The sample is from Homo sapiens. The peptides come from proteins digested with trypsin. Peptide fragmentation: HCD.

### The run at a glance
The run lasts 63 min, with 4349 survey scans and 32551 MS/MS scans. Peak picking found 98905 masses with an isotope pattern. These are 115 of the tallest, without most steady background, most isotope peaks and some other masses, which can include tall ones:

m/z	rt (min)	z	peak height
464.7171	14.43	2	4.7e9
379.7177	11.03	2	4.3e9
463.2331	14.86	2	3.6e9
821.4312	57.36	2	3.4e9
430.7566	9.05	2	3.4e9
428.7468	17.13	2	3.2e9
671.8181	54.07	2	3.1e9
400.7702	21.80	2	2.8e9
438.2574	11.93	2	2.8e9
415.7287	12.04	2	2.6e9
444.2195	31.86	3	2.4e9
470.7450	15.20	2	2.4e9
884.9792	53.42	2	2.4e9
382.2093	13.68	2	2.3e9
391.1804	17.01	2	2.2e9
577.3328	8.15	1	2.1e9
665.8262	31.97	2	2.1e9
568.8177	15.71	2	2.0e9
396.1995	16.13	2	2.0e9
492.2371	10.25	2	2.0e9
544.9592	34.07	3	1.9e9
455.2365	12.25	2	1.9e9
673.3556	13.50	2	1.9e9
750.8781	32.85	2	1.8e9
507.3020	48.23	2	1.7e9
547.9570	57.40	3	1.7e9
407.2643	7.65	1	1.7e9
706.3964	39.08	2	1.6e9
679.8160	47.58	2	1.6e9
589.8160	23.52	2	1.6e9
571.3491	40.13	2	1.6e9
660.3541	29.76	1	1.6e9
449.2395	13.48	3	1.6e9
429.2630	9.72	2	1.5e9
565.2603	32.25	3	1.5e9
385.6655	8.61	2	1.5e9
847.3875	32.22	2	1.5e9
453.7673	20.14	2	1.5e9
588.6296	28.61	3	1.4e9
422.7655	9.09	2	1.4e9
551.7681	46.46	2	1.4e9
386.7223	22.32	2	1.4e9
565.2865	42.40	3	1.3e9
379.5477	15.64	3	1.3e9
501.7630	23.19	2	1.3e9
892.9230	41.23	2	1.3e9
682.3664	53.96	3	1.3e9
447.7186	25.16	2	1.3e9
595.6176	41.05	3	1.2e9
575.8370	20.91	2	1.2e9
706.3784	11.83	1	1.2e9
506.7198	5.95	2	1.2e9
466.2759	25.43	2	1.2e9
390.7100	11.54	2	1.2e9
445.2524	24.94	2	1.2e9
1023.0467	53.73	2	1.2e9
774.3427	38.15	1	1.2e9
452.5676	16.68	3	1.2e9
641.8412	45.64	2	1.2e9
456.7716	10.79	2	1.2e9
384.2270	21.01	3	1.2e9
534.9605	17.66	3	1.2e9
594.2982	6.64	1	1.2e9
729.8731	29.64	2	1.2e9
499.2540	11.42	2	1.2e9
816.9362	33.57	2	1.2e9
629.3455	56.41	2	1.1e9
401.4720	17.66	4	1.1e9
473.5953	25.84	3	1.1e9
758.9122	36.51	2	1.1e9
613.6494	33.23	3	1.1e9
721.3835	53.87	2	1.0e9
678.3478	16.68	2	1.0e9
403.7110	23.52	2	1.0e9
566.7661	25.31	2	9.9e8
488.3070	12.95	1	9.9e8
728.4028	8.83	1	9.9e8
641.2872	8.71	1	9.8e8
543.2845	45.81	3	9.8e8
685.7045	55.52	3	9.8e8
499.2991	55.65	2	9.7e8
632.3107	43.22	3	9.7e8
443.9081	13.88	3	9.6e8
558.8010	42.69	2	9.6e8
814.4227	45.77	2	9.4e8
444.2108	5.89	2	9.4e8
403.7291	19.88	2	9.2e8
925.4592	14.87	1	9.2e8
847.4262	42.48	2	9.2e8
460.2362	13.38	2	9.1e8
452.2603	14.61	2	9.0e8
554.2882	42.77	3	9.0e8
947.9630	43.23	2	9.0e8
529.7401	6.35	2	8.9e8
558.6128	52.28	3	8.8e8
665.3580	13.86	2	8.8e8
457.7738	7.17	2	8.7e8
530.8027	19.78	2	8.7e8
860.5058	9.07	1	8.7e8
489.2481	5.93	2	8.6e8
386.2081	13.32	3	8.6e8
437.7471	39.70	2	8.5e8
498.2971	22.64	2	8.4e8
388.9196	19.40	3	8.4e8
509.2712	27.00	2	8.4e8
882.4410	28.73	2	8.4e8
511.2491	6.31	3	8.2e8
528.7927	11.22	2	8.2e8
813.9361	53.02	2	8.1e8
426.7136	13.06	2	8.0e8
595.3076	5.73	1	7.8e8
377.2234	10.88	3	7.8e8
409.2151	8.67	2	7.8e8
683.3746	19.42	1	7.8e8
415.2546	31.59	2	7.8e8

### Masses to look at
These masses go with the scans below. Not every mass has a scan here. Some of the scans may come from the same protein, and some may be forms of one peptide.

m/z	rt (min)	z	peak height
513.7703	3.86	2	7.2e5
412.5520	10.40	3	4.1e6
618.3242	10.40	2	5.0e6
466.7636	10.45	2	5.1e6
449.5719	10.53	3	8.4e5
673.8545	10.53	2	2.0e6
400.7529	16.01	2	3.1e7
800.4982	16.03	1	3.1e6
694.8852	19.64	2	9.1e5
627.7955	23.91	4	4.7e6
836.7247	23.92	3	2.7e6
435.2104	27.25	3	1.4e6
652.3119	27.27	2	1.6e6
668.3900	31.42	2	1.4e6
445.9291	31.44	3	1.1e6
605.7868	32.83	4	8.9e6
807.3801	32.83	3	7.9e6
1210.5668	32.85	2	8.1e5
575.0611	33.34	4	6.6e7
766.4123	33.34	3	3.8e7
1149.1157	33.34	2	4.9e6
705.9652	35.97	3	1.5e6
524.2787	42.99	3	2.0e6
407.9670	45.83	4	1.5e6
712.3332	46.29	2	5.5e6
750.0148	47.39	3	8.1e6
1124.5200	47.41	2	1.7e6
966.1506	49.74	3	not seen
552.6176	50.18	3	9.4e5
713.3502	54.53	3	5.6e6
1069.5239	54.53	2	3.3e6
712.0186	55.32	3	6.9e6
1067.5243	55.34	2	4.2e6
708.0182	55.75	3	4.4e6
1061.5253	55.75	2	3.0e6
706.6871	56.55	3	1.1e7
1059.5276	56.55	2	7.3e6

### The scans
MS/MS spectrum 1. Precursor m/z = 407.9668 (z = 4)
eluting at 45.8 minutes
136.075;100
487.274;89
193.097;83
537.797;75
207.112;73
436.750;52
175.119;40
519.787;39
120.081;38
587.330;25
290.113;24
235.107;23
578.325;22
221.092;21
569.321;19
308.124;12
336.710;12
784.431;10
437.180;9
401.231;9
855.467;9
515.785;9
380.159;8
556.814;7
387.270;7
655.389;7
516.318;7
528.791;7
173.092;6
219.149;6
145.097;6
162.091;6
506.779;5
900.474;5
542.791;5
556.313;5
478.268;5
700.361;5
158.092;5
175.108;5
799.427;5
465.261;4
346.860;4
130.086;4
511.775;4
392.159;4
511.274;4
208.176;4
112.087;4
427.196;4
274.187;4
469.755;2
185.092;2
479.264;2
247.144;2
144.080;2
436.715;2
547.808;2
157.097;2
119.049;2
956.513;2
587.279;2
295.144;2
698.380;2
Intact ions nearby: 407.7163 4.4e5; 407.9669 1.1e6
Sequence: GYSFVTTAEREIVR isolated at M+1 (prob. 99%)
Source protein: Actin, aortic smooth muscle (ACTA2, P62736) (or a close relative)
Annotation:
  112.087 Imm-R-NH3
  120.081 Imm-F
  136.075 Imm-Y
  145.097 TA-CO internal
  158.092 y1-NH3
  173.092 TA internal
  175.119 y1
  193.097 a2
  207.112 SF-CO internal
  219.149 FV-CO internal
  221.092 b2
  235.107 SF internal
  247.144 FV internal
  274.187 y2
  290.113 b3-H2O
  308.124 b3
  336.710 y5²⁺
  387.270 y3
  401.231 y6²⁺
  436.750 y7²⁺
  437.180 b4-H2O
  478.268 y8-H2O²⁺
  487.274 y8²⁺
  516.318 y4
  528.791 y9-H2O²⁺
  537.797 y9²⁺
  578.325 y10-H2O²⁺
  587.330 y10²⁺
  655.389 y5-NH3
  784.431 y6-NH3
  855.467 y7-NH3
  956.513 y8-NH3

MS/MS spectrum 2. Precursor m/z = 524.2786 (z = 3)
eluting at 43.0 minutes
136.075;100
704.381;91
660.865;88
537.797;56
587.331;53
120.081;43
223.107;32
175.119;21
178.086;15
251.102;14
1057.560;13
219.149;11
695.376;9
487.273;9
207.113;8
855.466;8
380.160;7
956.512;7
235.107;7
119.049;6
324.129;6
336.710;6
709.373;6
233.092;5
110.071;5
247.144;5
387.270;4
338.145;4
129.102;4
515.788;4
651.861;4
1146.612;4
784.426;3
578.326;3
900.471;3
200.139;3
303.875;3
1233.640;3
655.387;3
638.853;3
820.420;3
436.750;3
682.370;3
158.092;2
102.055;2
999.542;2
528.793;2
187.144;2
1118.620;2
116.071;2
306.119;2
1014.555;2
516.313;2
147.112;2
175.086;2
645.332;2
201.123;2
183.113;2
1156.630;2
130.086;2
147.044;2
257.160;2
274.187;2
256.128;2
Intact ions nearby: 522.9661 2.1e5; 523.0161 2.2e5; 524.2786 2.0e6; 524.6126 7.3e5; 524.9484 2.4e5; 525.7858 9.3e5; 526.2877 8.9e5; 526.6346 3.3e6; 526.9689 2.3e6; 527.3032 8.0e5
Sequence: YSFVTTAEREIVR (prob. 99%)
Source protein: Actin, aortic smooth muscle (ACTA2, P62736) (or a close relative)
Annotation:
  102.055 Imm-E
  120.081 Imm-F
  136.075 Imm-Y
  158.092 y1-NH3
  175.119 y1
  183.113 VT-H2O internal
  201.123 VT internal
  207.113 SF-CO internal
  219.149 FV-CO internal
  223.107 a2
  233.092 b2-H2O
  235.107 SF internal
  247.144 FV internal
  251.102 b2
  257.160 y2-NH3
  274.187 y2
  336.710 y5²⁺
  380.160 b3-H2O
  387.270 y3
  436.750 y7²⁺
  487.273 y8²⁺
  516.313 y4
  528.793 y9-H2O²⁺
  537.797 y9²⁺
  578.326 y10-H2O²⁺
  587.331 y10²⁺
  651.861 y11-H2O²⁺
  655.387 y5-NH3
  660.865 y11²⁺
  695.376 y12-H2O²⁺
  704.381 y12²⁺
  784.426 y6-NH3
  855.466 y7-NH3
  956.512 y8-NH3
  1057.560 y9-NH3
  1156.630 y10-NH3

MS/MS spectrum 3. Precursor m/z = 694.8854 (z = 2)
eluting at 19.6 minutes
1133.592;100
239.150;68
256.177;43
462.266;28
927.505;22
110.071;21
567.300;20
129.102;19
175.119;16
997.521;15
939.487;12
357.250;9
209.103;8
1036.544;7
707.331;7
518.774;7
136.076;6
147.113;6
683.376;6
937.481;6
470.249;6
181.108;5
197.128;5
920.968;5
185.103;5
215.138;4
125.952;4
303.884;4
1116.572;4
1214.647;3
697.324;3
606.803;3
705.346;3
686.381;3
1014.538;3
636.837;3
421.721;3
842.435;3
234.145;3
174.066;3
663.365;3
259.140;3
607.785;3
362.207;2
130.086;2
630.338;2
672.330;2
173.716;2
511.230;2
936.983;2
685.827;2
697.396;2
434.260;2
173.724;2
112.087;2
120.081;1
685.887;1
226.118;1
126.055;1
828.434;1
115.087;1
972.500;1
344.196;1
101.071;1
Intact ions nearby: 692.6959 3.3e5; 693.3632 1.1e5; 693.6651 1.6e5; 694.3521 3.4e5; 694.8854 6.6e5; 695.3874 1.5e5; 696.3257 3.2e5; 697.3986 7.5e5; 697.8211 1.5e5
Sequence: VRPPPPPADSVTR (prob. 99%)
Source protein: Amyloid beta precursor protein binding family B member 2 (APBB2, Q92870)
Annotation:
  112.087 Imm-R-NH3
  175.119 y1
  239.150 b2-NH3
  256.177 b2
  259.140 y2-NH3
  421.721 y8²⁺
  462.266 y4
  470.249 y9²⁺
  518.774 y10²⁺
  567.300 y11²⁺
  636.837 y12-NH3²⁺
  842.435 y8
  927.505 b9
  939.487 y9
  1014.538 b10
  1036.544 y10
  1116.572 y11-NH3
  1133.592 y11
  1214.647 b12

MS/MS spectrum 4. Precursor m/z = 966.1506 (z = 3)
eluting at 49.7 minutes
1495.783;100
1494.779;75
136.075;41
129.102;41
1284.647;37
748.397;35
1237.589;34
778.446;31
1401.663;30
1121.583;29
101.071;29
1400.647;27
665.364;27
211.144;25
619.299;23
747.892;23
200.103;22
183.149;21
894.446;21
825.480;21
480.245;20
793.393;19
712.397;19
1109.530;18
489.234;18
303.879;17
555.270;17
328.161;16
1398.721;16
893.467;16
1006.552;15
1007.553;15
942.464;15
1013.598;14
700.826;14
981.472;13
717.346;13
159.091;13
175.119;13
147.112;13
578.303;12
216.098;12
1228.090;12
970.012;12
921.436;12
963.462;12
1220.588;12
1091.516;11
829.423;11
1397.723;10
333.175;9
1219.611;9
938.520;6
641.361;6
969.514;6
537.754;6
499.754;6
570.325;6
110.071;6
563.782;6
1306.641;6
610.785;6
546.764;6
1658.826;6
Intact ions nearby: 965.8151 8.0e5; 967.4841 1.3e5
Sequence: no confident match

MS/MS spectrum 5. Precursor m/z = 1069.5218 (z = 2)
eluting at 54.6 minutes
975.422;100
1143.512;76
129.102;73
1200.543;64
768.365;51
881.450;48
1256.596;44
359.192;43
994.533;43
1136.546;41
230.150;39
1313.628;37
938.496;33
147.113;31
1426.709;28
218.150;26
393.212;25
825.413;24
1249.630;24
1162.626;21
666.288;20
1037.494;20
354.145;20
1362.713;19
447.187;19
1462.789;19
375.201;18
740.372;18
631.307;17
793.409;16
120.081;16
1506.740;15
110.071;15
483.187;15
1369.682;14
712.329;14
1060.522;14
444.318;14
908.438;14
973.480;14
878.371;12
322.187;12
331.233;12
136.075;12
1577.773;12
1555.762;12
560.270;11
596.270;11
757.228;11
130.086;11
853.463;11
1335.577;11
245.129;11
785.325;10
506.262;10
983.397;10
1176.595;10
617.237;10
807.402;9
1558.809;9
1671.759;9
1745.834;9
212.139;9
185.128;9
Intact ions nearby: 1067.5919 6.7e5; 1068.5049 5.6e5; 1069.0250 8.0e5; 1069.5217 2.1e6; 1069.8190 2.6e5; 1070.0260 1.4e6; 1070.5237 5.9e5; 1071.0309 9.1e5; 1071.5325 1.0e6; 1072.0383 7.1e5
Sequence: TKYW(kyn)ELIYEDSM(ox)DLIAK (prob. 90%)
Source protein: Citrate synthase, mitochondrial (CS, O75390)
Annotation:
  129.102 y1-H2O
  130.086 y1-NH3
  136.075 Imm-Y
  147.113 y1
  212.139 b2-H2O
  218.150 y2
  230.150 b2
  331.233 y3
  375.201 b3-H2O
  393.212 b3
  444.318 y4
  483.187 YW(kyn)E internal
  596.270 YW(kyn)EL internal
  712.329 b5
  793.409 y7
  807.402 b6-H2O
  825.413 b6
  908.438 y8
  938.496 b7
  973.480 y9-CH4SO
  1060.522 prec-H2O²⁺
  1136.546 y10-CH4SO
  1200.543 y10
  1249.630 y11-CH4SO
  1313.628 y11
  1362.713 y12-CH4SO
  1426.709 y12
  1555.762 y13
  1745.834 y14

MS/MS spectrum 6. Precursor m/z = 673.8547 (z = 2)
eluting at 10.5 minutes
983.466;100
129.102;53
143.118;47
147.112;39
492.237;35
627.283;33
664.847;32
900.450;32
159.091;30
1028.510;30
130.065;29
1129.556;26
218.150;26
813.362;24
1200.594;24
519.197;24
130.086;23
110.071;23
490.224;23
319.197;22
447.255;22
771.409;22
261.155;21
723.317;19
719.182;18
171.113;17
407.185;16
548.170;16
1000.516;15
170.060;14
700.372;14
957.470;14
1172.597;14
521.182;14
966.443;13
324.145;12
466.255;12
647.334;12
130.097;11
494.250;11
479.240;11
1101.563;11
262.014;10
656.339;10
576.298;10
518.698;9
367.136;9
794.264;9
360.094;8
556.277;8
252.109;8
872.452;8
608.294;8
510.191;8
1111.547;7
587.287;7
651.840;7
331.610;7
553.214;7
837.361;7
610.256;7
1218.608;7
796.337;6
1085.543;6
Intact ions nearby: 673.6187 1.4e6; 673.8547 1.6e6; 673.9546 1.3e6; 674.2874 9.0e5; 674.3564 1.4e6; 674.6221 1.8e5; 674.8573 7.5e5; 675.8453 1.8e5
Sequence: GRGTSQLAEGATAK (prob. 99%)
Source protein: Microtubule-associated serine/threonine-protein kinase 2 (MAST2, Q6P0Q8)
Annotation:
  129.102 y1-H2O
  130.086 y1-NH3
  147.112 y1
  218.150 y2
  319.197 y3
  447.255 y5
  479.240 b10²⁺
  556.277 b12-H2O²⁺
  576.298 y6
  587.287 b6
  647.334 y7
  664.847 prec-H2O²⁺
  700.372 b7
  771.409 b8
  872.452 a9
  900.450 b9
  957.470 b10
  1000.516 a11
  1028.510 b11
  1101.563 a12
  1111.547 b12-H2O
  1129.556 b12
  1172.597 a13
  1200.594 b13

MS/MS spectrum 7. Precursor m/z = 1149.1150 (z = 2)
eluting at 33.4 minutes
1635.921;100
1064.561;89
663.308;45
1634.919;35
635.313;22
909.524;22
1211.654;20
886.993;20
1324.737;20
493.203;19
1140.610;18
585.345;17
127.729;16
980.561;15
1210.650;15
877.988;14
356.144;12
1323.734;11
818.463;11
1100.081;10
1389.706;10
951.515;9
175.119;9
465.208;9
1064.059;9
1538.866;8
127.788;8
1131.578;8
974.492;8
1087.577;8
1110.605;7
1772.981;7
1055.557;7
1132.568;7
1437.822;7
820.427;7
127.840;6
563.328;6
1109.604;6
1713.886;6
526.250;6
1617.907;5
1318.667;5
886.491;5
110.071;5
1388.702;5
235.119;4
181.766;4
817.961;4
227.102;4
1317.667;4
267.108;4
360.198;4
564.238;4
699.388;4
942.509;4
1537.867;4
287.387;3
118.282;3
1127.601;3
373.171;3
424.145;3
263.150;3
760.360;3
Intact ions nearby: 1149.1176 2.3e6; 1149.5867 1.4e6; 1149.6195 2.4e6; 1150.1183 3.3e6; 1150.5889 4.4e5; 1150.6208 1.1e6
Sequence: VAPEEHPTLLTEAPLNPKANR (prob. 99%)
Source protein: Actin, aortic smooth muscle (ACTA2, P62736) (or a close relative)
Annotation:
  110.071 Imm-H
  175.119 y1
  356.144 PEE internal
  360.198 y3
  465.208 EHPT internal
  493.203 PEEH internal
  526.250 b5
  585.345 y5
  635.313 a6
  663.308 b6
  699.388 y6
  760.360 b7
  817.961 y15²⁺
  886.491 y16²⁺
  909.524 y8
  942.509 y17-NH3²⁺
  974.492 b9
  980.561 y9
  1064.059 y19²⁺
  1087.577 b10
  1109.604 y10
  1110.605 y10+i
  1140.610 prec-NH3²⁺
  1210.650 y11
  1211.654 y11+i
  1317.667 b12
  1318.667 b12+i
  1323.734 y12
  1388.702 b13
  1537.867 y14
  1634.919 y15

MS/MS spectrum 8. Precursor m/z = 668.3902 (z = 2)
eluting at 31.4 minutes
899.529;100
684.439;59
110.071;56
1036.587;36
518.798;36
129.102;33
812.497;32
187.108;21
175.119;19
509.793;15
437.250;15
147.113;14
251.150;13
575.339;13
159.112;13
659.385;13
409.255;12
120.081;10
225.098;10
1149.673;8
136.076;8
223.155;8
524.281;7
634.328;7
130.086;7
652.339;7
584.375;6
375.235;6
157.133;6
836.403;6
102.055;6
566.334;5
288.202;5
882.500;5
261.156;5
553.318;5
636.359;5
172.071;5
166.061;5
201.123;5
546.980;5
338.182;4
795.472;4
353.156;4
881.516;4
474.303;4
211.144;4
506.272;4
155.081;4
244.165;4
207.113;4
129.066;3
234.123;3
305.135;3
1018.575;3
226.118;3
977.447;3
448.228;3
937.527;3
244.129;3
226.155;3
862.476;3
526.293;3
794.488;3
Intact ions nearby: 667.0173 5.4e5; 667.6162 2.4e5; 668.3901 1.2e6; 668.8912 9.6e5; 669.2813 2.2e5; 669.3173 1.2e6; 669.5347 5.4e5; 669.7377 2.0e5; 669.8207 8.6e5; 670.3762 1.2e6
Sequence: SVLHSQPIVSIR (prob. 99%)
Source protein: Amyloid beta precursor protein binding family B member 2 (APBB2, Q92870)
Annotation:
  110.071 Imm-H
  159.112 a2
  175.119 y1
  187.108 b2
  201.123 SI internal
  211.144 PI internal
  223.155 LH-CO internal
  225.098 HS internal
  226.118 QP internal
  251.150 LH internal
  288.202 y2
  338.182 LHS internal
  353.156 HSQ internal
  375.235 y3
  409.255 a4
  437.250 b4
  474.303 y4
  506.272 b5-H2O
  509.793 y9-H2O²⁺
  518.798 y9²⁺
  524.281 b5
  566.334 y10-H2O²⁺
  575.339 y10²⁺
  634.328 b6-H2O
  652.339 b6
  659.385 prec-H2O²⁺
  684.439 y6
  794.488 y7-H2O
  795.472 y7-NH3
  812.497 y7
  862.476 b8
  881.516 y8-H2O
  882.500 y8-NH3
  899.529 y8
  1018.575 y9-H2O
  1036.587 y9
  1149.673 y10

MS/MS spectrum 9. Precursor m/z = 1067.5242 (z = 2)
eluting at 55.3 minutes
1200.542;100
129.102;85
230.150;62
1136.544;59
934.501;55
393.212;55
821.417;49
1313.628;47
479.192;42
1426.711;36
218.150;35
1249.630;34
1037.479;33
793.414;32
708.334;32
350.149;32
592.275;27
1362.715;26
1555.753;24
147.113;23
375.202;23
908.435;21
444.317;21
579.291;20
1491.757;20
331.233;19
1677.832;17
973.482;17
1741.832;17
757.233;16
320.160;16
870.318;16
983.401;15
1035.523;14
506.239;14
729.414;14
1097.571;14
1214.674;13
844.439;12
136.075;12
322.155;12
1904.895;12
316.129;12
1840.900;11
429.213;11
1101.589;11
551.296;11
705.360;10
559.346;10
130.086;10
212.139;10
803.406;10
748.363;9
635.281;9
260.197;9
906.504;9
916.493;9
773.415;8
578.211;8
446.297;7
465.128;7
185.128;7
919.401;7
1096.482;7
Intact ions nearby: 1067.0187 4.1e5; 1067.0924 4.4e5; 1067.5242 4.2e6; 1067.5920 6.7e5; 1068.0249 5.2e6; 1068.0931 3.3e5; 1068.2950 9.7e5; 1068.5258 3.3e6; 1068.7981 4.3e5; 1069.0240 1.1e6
Relative to scan 5, the neutral mass is about 4.00 Da lighter. Shared peaks include that scan's y3, y4, y7, y8, y10, y11, y12 and y13. Shifted by that mass: scan 5's b5 to 708.334, b6 to 821.417, b7 to 934.501, y14 to 1741.832.
Sequence: TKYWELIYEDSM(ox)DLIAK (prob. 99%)
Source protein: Citrate synthase, mitochondrial (CS, O75390)
Annotation:
  129.102 y1-H2O
  130.086 y1-NH3
  136.075 Imm-Y
  147.113 y1
  185.128 IA internal
  212.139 b2-H2O
  218.150 y2
  230.150 b2
  316.129 WE internal
  322.155 YW-CO internal
  331.233 y3
  350.149 YW internal
  375.202 b3-H2O
  393.212 b3
  429.213 WEL internal
  444.317 y4
  465.128 DSM(ox)D internal
  479.192 YWE internal
  551.296 a4
  559.346 y5
  579.291 b4
  592.275 YWEL internal
  708.334 b5
  729.414 y7-CH4SO
  793.414 y7
  803.406 b6-H2O
  821.417 b6
  844.439 y8-CH4SO
  906.504 a7
  908.435 y8
  916.493 b7-H2O
  934.501 b7
  973.482 y9-CH4SO
  1035.523 prec-CH4SO²⁺
  1037.479 y9
  1097.571 b8
  1136.544 y10-CH4SO
  1200.542 y10
  1249.630 y11-CH4SO
  1313.628 y11
  1362.715 y12-CH4SO
  1426.711 y12
  1491.757 y13-CH4SO
  1555.753 y13
  1677.832 y14-CH4SO
  1741.832 y14
  1840.900 y15-CH4SO
  1904.895 y15

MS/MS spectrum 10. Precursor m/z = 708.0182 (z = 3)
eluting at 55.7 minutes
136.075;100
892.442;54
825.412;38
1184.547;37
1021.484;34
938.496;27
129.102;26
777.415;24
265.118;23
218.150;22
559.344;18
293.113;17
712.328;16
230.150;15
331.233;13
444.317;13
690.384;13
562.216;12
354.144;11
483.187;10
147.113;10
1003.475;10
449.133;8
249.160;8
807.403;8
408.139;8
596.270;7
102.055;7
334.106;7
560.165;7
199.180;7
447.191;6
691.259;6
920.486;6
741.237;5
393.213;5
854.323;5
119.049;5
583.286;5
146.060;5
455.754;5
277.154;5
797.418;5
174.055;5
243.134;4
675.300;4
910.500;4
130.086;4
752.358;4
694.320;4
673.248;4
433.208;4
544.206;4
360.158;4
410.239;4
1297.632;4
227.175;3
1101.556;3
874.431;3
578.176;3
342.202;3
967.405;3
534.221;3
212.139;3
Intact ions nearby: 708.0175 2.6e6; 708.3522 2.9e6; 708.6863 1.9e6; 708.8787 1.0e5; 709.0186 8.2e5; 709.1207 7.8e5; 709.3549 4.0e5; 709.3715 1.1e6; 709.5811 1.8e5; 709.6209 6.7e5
Compared with scan 5, the neutral mass is about 16.00 Da lighter. Recurring here: scan 5's b3, b5, b6, b7, y1, y2, y3 and y4. Moved by the same mass: that scan's y7 to 777.415, y8 to 892.442, y10 to 1184.547, y11 to 1297.632.
Sequence: TKYW(kyn)ELIYEDSMDLIAK (prob. 90%)
Source protein: Citrate synthase, mitochondrial (CS, O75390)
Annotation:
  102.055 Imm-E
  129.102 y1-H2O
  130.086 y1-NH3
  136.075 Imm-Y
  147.113 y1
  199.180 LI-CO internal
  212.139 b2-H2O
  218.150 y2
  227.175 LI internal
  230.150 b2
  243.134 EL internal
  249.160 IY-CO internal
  265.118 YE-CO internal
  277.154 IY internal
  293.113 YE internal
  331.233 y3
  334.106 DSM internal
  342.202 DLI internal
  354.144 YW(kyn) internal
  360.158 MDL internal
  393.213 b3
  408.139 YED internal
  433.208 W(kyn)EL internal
  444.317 y4
  447.191 SMDL internal
  449.133 DSMD internal
  483.187 YW(kyn)E internal
  559.344 y5
  583.286 b4
  596.270 YW(kyn)EL internal
  690.384 y6
  694.320 b5-H2O
  712.328 b5
  777.415 y7
  797.418 a6
  807.403 b6-H2O
  825.412 b6
  874.431 y8-H2O
  892.442 y8
  910.500 a7
  920.486 b7-H2O
  938.496 b7
  1003.475 y9-H2O
  1021.484 y9
  1101.556 b8
  1184.547 y10
  1297.632 y11

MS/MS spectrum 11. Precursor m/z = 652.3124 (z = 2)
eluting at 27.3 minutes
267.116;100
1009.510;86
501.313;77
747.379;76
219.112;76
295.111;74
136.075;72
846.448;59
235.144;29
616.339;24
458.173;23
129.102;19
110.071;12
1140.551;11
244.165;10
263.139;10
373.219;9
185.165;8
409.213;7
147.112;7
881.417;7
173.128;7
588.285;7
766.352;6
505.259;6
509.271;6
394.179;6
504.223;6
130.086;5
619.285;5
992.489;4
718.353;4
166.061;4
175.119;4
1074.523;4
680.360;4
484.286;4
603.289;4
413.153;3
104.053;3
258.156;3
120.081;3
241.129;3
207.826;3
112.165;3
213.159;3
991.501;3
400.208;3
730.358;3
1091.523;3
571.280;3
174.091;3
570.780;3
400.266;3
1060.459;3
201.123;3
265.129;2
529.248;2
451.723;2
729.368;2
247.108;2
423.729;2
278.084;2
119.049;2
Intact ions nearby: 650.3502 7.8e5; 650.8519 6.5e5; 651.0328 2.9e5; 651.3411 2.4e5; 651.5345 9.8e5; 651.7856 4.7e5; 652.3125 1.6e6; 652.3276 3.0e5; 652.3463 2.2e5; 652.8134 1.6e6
Sequence: YMYVMDTRPK (prob. 99%)
Source protein: Phosphatidylinositol-3,5-bisphosphate 3-phosphatase MTMR6 (MTMR6, Q9Y217)
Annotation:
  104.053 Imm-M
  129.102 y1-H2O
  130.086 y1-NH3
  136.075 Imm-Y
  147.112 y1
  235.144 YV-CO internal
  244.165 y2
  258.156 TR internal
  263.139 YV internal
  267.116 a2
  295.111 b2
  394.179 MYV internal
  400.266 y3
  423.729 y7²⁺
  458.173 b3
  484.286 y4-NH3
  501.313 y4
  504.223 MDTR internal
  505.259 y8²⁺
  570.780 y9²⁺
  571.280 y9²⁺+i
  616.339 y5
  729.368 y6-H2O
  730.358 y6-NH3
  747.379 y6
  846.448 y7
  991.501 y8-H2O
  992.489 y8-NH3
  1009.510 y8
  1060.459 b8
  1140.551 y9

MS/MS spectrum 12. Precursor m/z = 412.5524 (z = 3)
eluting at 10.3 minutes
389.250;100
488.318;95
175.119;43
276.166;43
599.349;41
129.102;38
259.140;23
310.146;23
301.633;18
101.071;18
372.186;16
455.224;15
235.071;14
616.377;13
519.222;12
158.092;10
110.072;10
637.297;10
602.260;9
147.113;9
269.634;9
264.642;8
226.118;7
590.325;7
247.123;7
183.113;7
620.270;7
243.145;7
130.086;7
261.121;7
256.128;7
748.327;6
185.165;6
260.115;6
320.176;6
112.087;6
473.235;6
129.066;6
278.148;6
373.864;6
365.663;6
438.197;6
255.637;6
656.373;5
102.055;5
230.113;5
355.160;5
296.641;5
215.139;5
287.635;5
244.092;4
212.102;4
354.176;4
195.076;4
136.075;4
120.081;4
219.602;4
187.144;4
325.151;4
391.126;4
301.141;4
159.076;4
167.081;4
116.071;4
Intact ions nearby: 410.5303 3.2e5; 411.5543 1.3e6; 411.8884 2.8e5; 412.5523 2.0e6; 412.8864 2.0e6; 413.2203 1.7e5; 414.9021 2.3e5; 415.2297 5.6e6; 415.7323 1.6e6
Sequence: KNEM(ox)TQVITR (prob. 99%)
Source protein: Tripartite motif-containing protein 55 (TRIM55, Q9BYV6)
Annotation:
  101.071 Imm-Q
  102.055 Imm-E
  112.087 Imm-R-NH3
  158.092 y1-NH3
  175.119 y1
  187.144 IT-CO internal
  212.102 TQ-H2O internal
  215.139 IT internal
  226.118 b2-NH3
  230.113 TQ internal
  243.145 b2
  244.092 NE internal
  259.140 y2-NH3
  260.115 b4²⁺
  276.166 y2
  301.633 b5-H2O²⁺
  354.176 b3-H2O
  355.160 b3-NH3
  365.663 b6-H2O²⁺
  372.186 b3
  389.250 y3
  391.126 NEM(ox) internal
  455.224 b4-CH4SO
  488.318 y4
  519.222 b4
  599.349 y5-NH3
  602.260 b5-H2O
  616.377 y5
  620.270 b5
  748.327 b6

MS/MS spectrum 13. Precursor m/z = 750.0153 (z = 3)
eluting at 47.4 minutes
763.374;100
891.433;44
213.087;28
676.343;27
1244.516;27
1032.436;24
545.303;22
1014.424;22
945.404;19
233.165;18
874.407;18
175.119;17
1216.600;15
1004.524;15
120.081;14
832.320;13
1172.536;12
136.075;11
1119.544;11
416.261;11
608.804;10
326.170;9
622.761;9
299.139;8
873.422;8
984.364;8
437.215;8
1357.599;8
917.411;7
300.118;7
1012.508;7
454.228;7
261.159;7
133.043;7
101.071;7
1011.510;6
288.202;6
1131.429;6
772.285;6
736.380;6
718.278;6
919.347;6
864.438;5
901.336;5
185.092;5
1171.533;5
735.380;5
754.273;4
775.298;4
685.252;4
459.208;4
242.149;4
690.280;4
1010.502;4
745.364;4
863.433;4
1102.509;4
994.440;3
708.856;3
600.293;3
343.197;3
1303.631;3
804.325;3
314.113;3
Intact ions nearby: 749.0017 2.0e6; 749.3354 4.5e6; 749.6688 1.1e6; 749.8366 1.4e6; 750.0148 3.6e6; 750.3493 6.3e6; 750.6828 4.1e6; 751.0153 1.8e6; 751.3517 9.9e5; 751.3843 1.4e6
Sequence: IFC(cam)C(cam)HGGLSPDLQSMEQIR (prob. 99%)
Source protein: Serine/threonine-protein phosphatase PP1-beta catalytic subunit (PPP1CB, P62140) (or a close relative)
Annotation:
  101.071 Imm-Q
  120.081 Imm-F
  133.043 Imm-C(cam)
  175.119 y1
  185.092 SP internal
  213.087 PD internal
  233.165 a2
  242.149 LQ internal
  261.159 b2
  288.202 y2
  300.118 SPD internal
  326.170 PDL internal
  416.261 y3
  437.215 y7-H2O²⁺
  454.228 PDLQ internal
  545.303 y4
  600.293 y10-NH3²⁺
  608.804 y10²⁺
  622.761 b11²⁺
  676.343 y5
  690.280 a5
  708.856 y12²⁺
  718.278 b5
  745.364 y6-H2O
  763.374 y6
  775.298 b6
  804.325 a7
  832.320 b7
  873.422 y7-H2O
  874.407 y7-NH3
  891.433 y7
  917.411 a8
  945.404 b8
  994.440 y17²⁺
  1004.524 y8
  1014.424 b9-H2O
  1032.436 b9
  1102.509 y9-NH3
  1119.544 y9
  1216.600 y10
  1244.516 b11
  1303.631 y11
  1357.599 b12

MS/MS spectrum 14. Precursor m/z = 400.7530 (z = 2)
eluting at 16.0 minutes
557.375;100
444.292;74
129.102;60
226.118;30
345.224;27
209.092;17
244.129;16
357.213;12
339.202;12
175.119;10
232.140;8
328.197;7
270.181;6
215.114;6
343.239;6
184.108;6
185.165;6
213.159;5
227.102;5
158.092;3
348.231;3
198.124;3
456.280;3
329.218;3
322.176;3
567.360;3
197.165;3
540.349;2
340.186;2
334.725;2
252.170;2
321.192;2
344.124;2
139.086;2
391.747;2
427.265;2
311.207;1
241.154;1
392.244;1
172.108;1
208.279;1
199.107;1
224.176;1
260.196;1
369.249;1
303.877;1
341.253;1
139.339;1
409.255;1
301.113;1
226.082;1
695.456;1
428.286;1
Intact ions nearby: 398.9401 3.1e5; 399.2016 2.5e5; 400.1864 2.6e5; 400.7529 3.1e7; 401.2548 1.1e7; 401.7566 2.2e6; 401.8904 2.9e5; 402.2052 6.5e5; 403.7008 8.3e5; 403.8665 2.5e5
Sequence: DKLVIGR (prob. 99%)
Source protein: Small ribosomal subunit protein bS1m (MRPS28, Q9Y2Q9)
Annotation:
  158.092 y1-NH3
  175.119 y1
  185.165 LV-CO internal
  213.159 LV internal
  215.114 y2-NH3
  226.118 b2-H2O
  227.102 b2-NH3
  232.140 y2
  244.129 b2
  270.181 VIG internal
  328.197 y3-NH3
  329.218 a3
  334.725 y6-NH3²⁺
  339.202 b3-H2O
  340.186 b3-NH3
  341.253 KLV internal
  343.239 y6²⁺
  345.224 y3
  357.213 b3
  391.747 prec-H2O²⁺
  392.244 prec-NH3²⁺
  427.265 y4-NH3
  428.286 a4
  444.292 y4
  456.280 b4
  540.349 y5-NH3
  557.375 y5

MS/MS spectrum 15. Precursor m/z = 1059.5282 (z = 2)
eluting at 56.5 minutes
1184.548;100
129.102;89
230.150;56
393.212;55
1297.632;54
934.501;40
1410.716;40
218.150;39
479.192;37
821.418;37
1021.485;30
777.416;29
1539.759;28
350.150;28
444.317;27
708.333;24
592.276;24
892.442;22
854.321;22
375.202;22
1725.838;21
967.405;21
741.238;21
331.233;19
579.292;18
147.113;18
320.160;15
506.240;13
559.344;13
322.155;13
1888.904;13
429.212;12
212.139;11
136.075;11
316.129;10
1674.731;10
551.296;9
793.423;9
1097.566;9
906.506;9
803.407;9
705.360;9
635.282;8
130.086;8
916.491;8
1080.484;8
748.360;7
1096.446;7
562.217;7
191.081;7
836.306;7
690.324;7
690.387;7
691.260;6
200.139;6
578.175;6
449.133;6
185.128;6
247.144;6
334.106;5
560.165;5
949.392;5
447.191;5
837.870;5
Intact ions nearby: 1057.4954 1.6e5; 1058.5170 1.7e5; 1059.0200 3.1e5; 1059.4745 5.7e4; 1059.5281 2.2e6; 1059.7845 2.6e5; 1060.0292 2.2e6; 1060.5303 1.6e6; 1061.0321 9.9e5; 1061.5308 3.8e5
Relative to scan 10, the neutral mass is about 3.99 Da lighter. Shared peaks include that scan's y4, y5, y6, y7, y8, y9, y10 and y11. Shifted by that mass: scan 10's b4 to 579.292, b5 to 708.333, b6 to 821.418, b7 to 934.501, b8 to 1097.566.
Sequence: TKYWELIYEDSMDLIAK (prob. 99%)
Source protein: Citrate synthase, mitochondrial (CS, O75390)
Annotation:
  129.102 y1-H2O
  130.086 y1-NH3
  136.075 Imm-Y
  147.113 y1
  185.128 IA internal
  200.139 y2-H2O
  212.139 b2-H2O
  218.150 y2
  230.150 b2
  316.129 WE internal
  322.155 YW-CO internal
  331.233 y3
  334.106 DSM internal
  350.150 YW internal
  375.202 b3-H2O
  393.212 b3
  429.212 WEL internal
  444.317 y4
  447.191 SMDL internal
  449.133 DSMD internal
  479.192 YWE internal
  551.296 a4
  559.344 y5
  579.292 b4
  592.276 YWEL internal
  690.324 b5-H2O
  690.387 y6
  708.333 b5
  777.416 y7
  793.423 a6
  803.407 b6-H2O
  821.418 b6
  837.870 b13²⁺
  892.442 y8
  906.506 a7
  916.491 b7-H2O
  934.501 b7
  1021.485 y9
  1097.566 b8
  1184.548 y10
  1297.632 y11
  1410.716 y12
  1539.759 y13
  1674.731 b13
  1725.838 y14
  1888.904 y15

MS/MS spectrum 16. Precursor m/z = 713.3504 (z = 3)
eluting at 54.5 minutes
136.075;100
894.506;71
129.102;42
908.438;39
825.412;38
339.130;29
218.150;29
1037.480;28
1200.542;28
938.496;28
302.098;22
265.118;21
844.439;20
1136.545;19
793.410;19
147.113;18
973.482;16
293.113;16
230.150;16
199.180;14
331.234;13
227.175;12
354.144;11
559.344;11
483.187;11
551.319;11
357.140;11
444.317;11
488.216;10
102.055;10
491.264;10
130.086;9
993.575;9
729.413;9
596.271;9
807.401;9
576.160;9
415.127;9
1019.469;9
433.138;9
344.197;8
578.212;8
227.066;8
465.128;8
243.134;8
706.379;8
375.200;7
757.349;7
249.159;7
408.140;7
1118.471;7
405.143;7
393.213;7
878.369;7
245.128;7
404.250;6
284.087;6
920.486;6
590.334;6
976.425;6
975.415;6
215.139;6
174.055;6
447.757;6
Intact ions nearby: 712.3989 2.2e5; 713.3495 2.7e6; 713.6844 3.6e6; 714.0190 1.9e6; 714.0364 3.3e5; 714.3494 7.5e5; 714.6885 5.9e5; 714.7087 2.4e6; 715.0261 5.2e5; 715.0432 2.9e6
Same neutral mass as scan 5, in a different charge state and at about the same time. Shared peaks include scan 5's b7, y1, y2, y3, y4, y7, y8 and y10.
Sequence: TKYW(kyn)ELIYEDSM(ox)DLIAK (prob. 85%) or anything else (prob. 15%)
Source protein: Citrate synthase, mitochondrial (CS, O75390)
Annotation:
  102.055 Imm-E
  129.102 y1-H2O
  130.086 y1-NH3
  136.075 Imm-Y
  147.113 y1
  199.180 LI-CO internal
  215.139 EL-CO internal
  218.150 y2
  227.175 LI internal
  230.150 b2
  243.134 EL internal
  265.118 YE-CO internal
  293.113 YE internal
  331.234 y3
  354.144 YW(kyn) internal
  375.200 b3-H2O
  393.213 b3
  408.140 YED internal
  444.317 y4
  465.128 DSM(ox)D internal
  483.187 YW(kyn)E internal
  559.344 y5
  596.271 YW(kyn)EL internal
  706.379 y6
  729.413 y7-CH4SO
  793.410 y7
  807.401 b6-H2O
  825.412 b6
  844.439 y8-CH4SO
  908.438 y8
  920.486 b7-H2O
  938.496 b7
  973.482 y9-CH4SO
  1019.469 y9-H2O
  1037.480 y9
  1136.545 y10-CH4SO
  1200.542 y10

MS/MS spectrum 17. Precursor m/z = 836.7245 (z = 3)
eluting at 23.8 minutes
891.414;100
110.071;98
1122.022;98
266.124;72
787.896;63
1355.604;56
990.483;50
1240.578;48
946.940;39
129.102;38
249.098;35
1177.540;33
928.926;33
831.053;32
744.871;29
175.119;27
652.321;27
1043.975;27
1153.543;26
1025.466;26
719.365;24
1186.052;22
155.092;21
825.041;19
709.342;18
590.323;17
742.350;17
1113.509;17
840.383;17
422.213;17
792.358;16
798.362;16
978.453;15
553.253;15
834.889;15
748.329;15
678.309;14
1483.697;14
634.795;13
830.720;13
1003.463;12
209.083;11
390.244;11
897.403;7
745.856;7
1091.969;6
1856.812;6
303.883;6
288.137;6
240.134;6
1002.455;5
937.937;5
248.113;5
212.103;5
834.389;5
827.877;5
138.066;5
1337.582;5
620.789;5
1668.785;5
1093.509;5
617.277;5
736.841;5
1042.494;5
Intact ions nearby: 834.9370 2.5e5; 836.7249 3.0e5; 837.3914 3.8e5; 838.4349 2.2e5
Sequence: HQGVMVGMGQKDSYVGDEAQ(deam)SKR (prob. 95%)
Source protein: Actin, aortic smooth muscle (ACTA2, P62736) (or a close relative)
Annotation:
  110.071 Imm-H
  175.119 y1
  248.113 b2-H2O
  249.098 b2-NH3
  266.124 b2
  288.137 GVM internal
  390.244 y3
  422.213 b4
  553.253 b5
  590.323 y5
  620.789 y11²⁺
  634.795 b12²⁺
  652.321 b6
  678.309 b13²⁺
  709.342 b7
  719.365 y6
  742.350 y13²⁺
  830.720 prec-H2O³⁺
  831.053 prec-NH3³⁺
  834.389 y7
  834.889 y15²⁺
  840.383 b8
  891.414 y8
  897.403 b9
  928.926 y17²⁺
  978.453 y18²⁺
  990.483 y9
  1025.466 b10
  1043.975 y19²⁺
  1093.509 y20²⁺
  1113.509 y21-NH3²⁺
  1122.022 y21²⁺
  1153.543 b11
  1177.540 y22-NH3²⁺
  1186.052 y22²⁺
  1240.578 y11
  1355.604 b13
  1483.697 y13
  1668.785 y15

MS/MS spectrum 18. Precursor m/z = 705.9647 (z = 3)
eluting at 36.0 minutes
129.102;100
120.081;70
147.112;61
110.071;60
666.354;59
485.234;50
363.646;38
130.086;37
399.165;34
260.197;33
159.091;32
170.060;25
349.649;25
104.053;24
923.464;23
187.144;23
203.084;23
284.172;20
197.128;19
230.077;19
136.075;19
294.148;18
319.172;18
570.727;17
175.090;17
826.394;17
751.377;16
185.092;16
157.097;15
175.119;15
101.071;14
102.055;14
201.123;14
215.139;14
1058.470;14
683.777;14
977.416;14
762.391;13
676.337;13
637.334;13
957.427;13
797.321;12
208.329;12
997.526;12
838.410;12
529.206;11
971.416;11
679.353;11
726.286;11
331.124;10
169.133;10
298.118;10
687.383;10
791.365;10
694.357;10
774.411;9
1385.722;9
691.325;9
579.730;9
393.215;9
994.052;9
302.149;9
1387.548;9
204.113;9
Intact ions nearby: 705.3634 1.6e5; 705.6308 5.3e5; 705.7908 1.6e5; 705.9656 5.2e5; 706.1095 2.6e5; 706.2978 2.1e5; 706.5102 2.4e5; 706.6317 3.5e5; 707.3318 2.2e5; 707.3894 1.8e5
Sequence: unknown

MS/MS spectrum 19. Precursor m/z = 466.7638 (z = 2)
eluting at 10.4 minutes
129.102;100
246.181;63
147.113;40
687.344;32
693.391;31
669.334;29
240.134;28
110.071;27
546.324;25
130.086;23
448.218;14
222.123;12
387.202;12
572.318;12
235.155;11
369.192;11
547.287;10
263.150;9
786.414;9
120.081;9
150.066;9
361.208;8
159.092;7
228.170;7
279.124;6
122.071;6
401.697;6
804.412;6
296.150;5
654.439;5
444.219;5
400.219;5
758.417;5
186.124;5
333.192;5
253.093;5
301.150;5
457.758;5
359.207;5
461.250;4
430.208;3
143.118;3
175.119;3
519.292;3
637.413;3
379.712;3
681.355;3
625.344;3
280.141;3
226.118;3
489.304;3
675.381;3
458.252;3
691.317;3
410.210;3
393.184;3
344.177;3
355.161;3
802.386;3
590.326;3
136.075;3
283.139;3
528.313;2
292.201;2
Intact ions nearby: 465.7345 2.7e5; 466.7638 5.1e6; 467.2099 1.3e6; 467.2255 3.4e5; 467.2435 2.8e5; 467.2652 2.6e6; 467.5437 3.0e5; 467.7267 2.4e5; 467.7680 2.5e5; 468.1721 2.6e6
Sequence: (pyro)-QKFGKDVK (prob. 99%)
Source protein: Prenylcysteine oxidase 1 (PCYOX1, Q9UHG3)
Annotation:
  120.081 Imm-F
  129.102 y1-H2O
  130.086 y1-NH3
  147.113 y1
  186.124 GK internal
  222.123 b2-H2O
  228.170 y2-H2O
  240.134 b2
  246.181 y2
  301.150 GKD internal
  333.192 KFG internal
  344.177 b6²⁺
  359.207 a3
  361.208 y3
  369.192 b3-H2O
  387.202 b3
  400.219 GKDV internal
  444.219 b4
  448.218 FGKD internal
  457.758 prec-H2O²⁺
  458.252 prec-NH3²⁺
  489.304 y4
  528.313 y5-H2O
  546.324 y5
  572.318 b5
  669.334 b6-H2O
  675.381 y6-H2O
  687.344 b6
  693.391 y6
  758.417 a7
  786.414 b7

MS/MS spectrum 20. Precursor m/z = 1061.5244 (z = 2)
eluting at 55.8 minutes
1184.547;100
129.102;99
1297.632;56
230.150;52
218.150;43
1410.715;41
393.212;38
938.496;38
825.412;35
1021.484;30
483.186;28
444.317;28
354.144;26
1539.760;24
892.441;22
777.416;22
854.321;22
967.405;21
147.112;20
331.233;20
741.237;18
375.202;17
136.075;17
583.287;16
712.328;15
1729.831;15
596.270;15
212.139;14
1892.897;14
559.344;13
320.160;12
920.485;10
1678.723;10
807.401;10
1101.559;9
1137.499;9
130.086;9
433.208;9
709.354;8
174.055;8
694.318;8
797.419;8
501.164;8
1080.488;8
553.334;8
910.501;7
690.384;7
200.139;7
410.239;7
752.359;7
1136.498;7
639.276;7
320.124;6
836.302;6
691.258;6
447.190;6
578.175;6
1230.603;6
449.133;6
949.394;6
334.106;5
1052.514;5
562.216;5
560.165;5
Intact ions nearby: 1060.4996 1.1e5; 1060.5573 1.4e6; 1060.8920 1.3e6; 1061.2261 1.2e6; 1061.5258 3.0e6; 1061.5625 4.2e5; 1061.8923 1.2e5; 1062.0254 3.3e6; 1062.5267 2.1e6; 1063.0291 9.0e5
Same neutral mass as scan 10, at another charge and at about the same time. The peaks in common include scan 10's y4, y5, y6, y7, y8, y9, y10 and y11.
Sequence: TKYW(kyn)ELIYEDSMDLIAK (prob. 90%)
Source protein: Citrate synthase, mitochondrial (CS, O75390)
Annotation:
  129.102 y1-H2O
  130.086 y1-NH3
  136.075 Imm-Y
  147.112 y1
  200.139 y2-H2O
  212.139 b2-H2O
  218.150 y2
  230.150 b2
  320.124 W(kyn)E internal
  331.233 y3
  334.106 DSM internal
  354.144 YW(kyn) internal
  375.202 b3-H2O
  393.212 b3
  433.208 W(kyn)EL internal
  444.317 y4
  447.190 SMDL internal
  449.133 DSMD internal
  483.186 YW(kyn)E internal
  559.344 y5
  583.287 b4
  596.270 YW(kyn)EL internal
  690.384 y6
  694.318 b5-H2O
  712.328 b5
  777.416 y7
  797.419 a6
  807.401 b6-H2O
  825.412 b6
  892.441 y8
  910.501 a7
  920.485 b7-H2O
  938.496 b7
  1021.484 y9
  1052.514 prec-H2O²⁺
  1101.559 b8
  1184.547 y10
  1230.603 b9
  1297.632 y11
  1410.715 y12
  1539.760 y13
  1678.723 b13
  1729.831 y14
  1892.897 y15

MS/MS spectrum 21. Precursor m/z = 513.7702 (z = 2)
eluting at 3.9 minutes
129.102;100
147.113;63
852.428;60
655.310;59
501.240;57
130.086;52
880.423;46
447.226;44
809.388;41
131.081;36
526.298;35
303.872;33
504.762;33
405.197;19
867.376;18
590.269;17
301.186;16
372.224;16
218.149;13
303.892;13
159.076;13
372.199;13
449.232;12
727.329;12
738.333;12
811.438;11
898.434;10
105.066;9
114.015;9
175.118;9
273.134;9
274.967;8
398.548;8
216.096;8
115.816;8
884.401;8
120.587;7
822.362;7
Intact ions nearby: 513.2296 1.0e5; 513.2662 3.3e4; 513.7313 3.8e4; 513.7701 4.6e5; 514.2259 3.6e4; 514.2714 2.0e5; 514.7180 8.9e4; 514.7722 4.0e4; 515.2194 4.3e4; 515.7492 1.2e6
Sequence: SQREPGPGAK (prob. 99%)
Source protein: Thyroid receptor-interacting protein 6 (TRIP6, Q15654)
Annotation:
  129.102 y1-H2O
  130.086 y1-NH3
  147.113 y1
  216.096 b2
  218.149 y2
  372.199 b3
  372.224 y4
  405.197 b8²⁺
  501.240 b4
  504.762 prec-H2O²⁺
  526.298 y6
  655.310 b6
  809.388 b8
  811.438 y8
  852.428 a9
  880.423 b9

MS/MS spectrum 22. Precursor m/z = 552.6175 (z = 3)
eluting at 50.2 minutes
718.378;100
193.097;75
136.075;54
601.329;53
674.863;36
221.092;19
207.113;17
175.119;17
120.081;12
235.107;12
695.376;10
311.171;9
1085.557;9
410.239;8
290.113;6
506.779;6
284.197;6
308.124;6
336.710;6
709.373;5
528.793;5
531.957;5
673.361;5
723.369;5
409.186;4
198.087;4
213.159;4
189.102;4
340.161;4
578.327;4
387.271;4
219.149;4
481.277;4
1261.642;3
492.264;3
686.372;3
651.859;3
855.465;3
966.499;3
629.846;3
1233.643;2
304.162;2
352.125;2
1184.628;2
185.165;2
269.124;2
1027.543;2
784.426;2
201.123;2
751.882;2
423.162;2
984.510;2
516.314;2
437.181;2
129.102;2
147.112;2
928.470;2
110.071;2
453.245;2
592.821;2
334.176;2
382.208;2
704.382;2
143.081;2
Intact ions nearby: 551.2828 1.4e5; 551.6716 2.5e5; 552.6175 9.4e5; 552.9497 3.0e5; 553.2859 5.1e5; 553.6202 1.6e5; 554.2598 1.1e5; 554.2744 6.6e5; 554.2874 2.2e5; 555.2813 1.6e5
Against scan 2, this peptide measures about 85.02 Da heavier. Recurring here: scan 2's y1, y3, y4 and y5²⁺.
Sequence: GYSFVTT(fo)AEREIVR (prob. 85%) or GYSFVT(fo)TAEREIVR (prob. 5%)
The site of the modification is ambiguous.
Source protein: Actin, aortic smooth muscle (ACTA2, P62736) (or a close relative)
Annotation, taking the likeliest candidate:
  120.081 Imm-F
  136.075 Imm-Y
  175.119 y1
  185.165 IV-CO internal
  193.097 a2
  201.123 VT internal
  207.113 SF-CO internal
  213.159 IV internal
  221.092 b2
  235.107 SF internal
  290.113 b3-H2O
  308.124 b3
  334.176 SFV internal
  336.710 y5²⁺
  387.271 y3
  437.181 b4-H2O
  492.264 y8-H2O²⁺
  516.314 y4
  592.821 y10-NH3²⁺
  601.329 y10²⁺
  674.863 y11²⁺
  709.373 y12-H2O²⁺
  718.378 y12²⁺
  784.426 y6-NH3
  855.465 y7-NH3
  984.510 y8-NH3
  1085.557 y9-NH3
  1184.628 y10-NH3

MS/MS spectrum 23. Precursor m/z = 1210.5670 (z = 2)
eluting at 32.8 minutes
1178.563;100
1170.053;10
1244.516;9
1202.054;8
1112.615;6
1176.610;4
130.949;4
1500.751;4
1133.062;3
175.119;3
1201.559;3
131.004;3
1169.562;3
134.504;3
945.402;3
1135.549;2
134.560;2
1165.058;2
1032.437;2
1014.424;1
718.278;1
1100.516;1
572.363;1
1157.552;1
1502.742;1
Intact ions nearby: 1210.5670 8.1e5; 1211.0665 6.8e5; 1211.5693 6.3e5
Compared with scan 13, this peptide measures about 172.10 Da heavier. The peaks in common include that scan's b5, b8, b9, b11 and y1. Shifted by that mass: that scan's y8 to 1176.610 (y9 here).
Sequence: IFC(cam)C(cam)HGGLSPDLQSM(ox)EQIRR (prob. 90%)
Source protein: Serine/threonine-protein phosphatase PP1-beta catalytic subunit (PPP1CB, P62140) (or a close relative)
Annotation:
  175.119 y1
  572.363 y4
  718.278 b5
  945.402 b8
  1014.424 b9-H2O
  1032.437 b9
  1112.615 y9-CH4SO
  1176.610 y9
  1178.563 prec-CH4SO²⁺
  1201.559 prec-H2O²⁺
  1202.054 prec-NH3²⁺
  1244.516 b11

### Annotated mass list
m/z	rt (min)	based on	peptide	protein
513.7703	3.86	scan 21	SQREPGPGAK	TRIP6
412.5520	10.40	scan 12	KNEM(ox)TQVITR	TRIM55
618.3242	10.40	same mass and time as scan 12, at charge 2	KNEM(ox)TQVITR	TRIM55
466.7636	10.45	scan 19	(pyro)-QKFGKDVK	PCYOX1
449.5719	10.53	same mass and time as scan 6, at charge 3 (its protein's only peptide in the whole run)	GRGTSQLAEGATAK	MAST2 (rests on one peptide)
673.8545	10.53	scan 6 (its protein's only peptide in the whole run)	GRGTSQLAEGATAK	MAST2 (rests on one peptide)
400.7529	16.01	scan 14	DKLVIGR	MRPS28
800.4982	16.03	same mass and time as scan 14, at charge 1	DKLVIGR	MRPS28
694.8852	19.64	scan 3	VRPPPPPADSVTR	APBB2
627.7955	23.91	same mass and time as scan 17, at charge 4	HQGVMVGMGQKDSYVGDEAQ(deam)SKR	ACTA2 (or a close relative)
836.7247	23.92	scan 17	HQGVMVGMGQKDSYVGDEAQ(deam)SKR	ACTA2 (or a close relative)
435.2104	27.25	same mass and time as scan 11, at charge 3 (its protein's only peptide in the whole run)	YMYVMDTRPK	MTMR6 (rests on one peptide)
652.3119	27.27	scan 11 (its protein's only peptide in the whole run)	YMYVMDTRPK	MTMR6 (rests on one peptide)
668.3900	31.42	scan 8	SVLHSQPIVSIR	APBB2
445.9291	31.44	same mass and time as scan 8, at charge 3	SVLHSQPIVSIR	APBB2
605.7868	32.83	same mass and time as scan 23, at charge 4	IFC(cam)C(cam)HGGLSPDLQSM(ox)EQIRR	PPP1CB (or a close relative)
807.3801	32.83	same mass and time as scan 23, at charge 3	IFC(cam)C(cam)HGGLSPDLQSM(ox)EQIRR	PPP1CB (or a close relative)
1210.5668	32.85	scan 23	IFC(cam)C(cam)HGGLSPDLQSM(ox)EQIRR	PPP1CB (or a close relative)
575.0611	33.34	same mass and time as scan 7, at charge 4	VAPEEHPTLLTEAPLNPKANR	ACTA2 (or a close relative)
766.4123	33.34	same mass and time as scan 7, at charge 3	VAPEEHPTLLTEAPLNPKANR	ACTA2 (or a close relative)
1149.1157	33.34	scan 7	VAPEEHPTLLTEAPLNPKANR	ACTA2 (or a close relative)
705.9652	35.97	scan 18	unknown	-
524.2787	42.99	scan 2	YSFVTTAEREIVR	ACTA2 (or a close relative)
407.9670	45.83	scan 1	GYSFVTTAEREIVR isolated at M+1	ACTA2 (or a close relative)
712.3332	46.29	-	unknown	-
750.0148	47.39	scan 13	IFC(cam)C(cam)HGGLSPDLQSMEQIR	PPP1CB (or a close relative)
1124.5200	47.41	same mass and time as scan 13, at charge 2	IFC(cam)C(cam)HGGLSPDLQSMEQIR	PPP1CB (or a close relative)
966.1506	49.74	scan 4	unknown	-
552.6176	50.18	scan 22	GYSFVTT(fo)AEREIVR (site uncertain)	ACTA2 (or a close relative)
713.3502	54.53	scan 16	TKYW(kyn)ELIYEDSM(ox)DLIAK	CS
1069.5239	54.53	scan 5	TKYW(kyn)ELIYEDSM(ox)DLIAK	CS
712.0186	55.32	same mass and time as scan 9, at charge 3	TKYWELIYEDSM(ox)DLIAK	CS
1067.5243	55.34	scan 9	TKYWELIYEDSM(ox)DLIAK	CS
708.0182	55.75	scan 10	TKYW(kyn)ELIYEDSMDLIAK	CS
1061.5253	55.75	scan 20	TKYW(kyn)ELIYEDSMDLIAK	CS
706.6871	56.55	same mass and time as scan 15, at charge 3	TKYWELIYEDSMDLIAK	CS
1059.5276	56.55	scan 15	TKYWELIYEDSMDLIAK	CS

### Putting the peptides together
- Scans 1, 2, 7, 17 and 22: 4 peptides of Actin, aortic smooth muscle (ACTA2, P62736). These scans cover residues 42-64, 98-118 and 199-212 of its 377 residues. Each could also come from a close relative.
- Scans 3 and 8: 2 peptides of Amyloid beta precursor protein binding family B member 2 (APBB2, Q92870). These scans cover residues 488-499 and 719-731 of its 758 residues.
- Scans 13 and 23: 2 peptides of Serine/threonine-protein phosphatase PP1-beta catalytic subunit (PPP1CB, P62140). These scans cover residues 168-187 of its 327 residues. Each could also come from a close relative.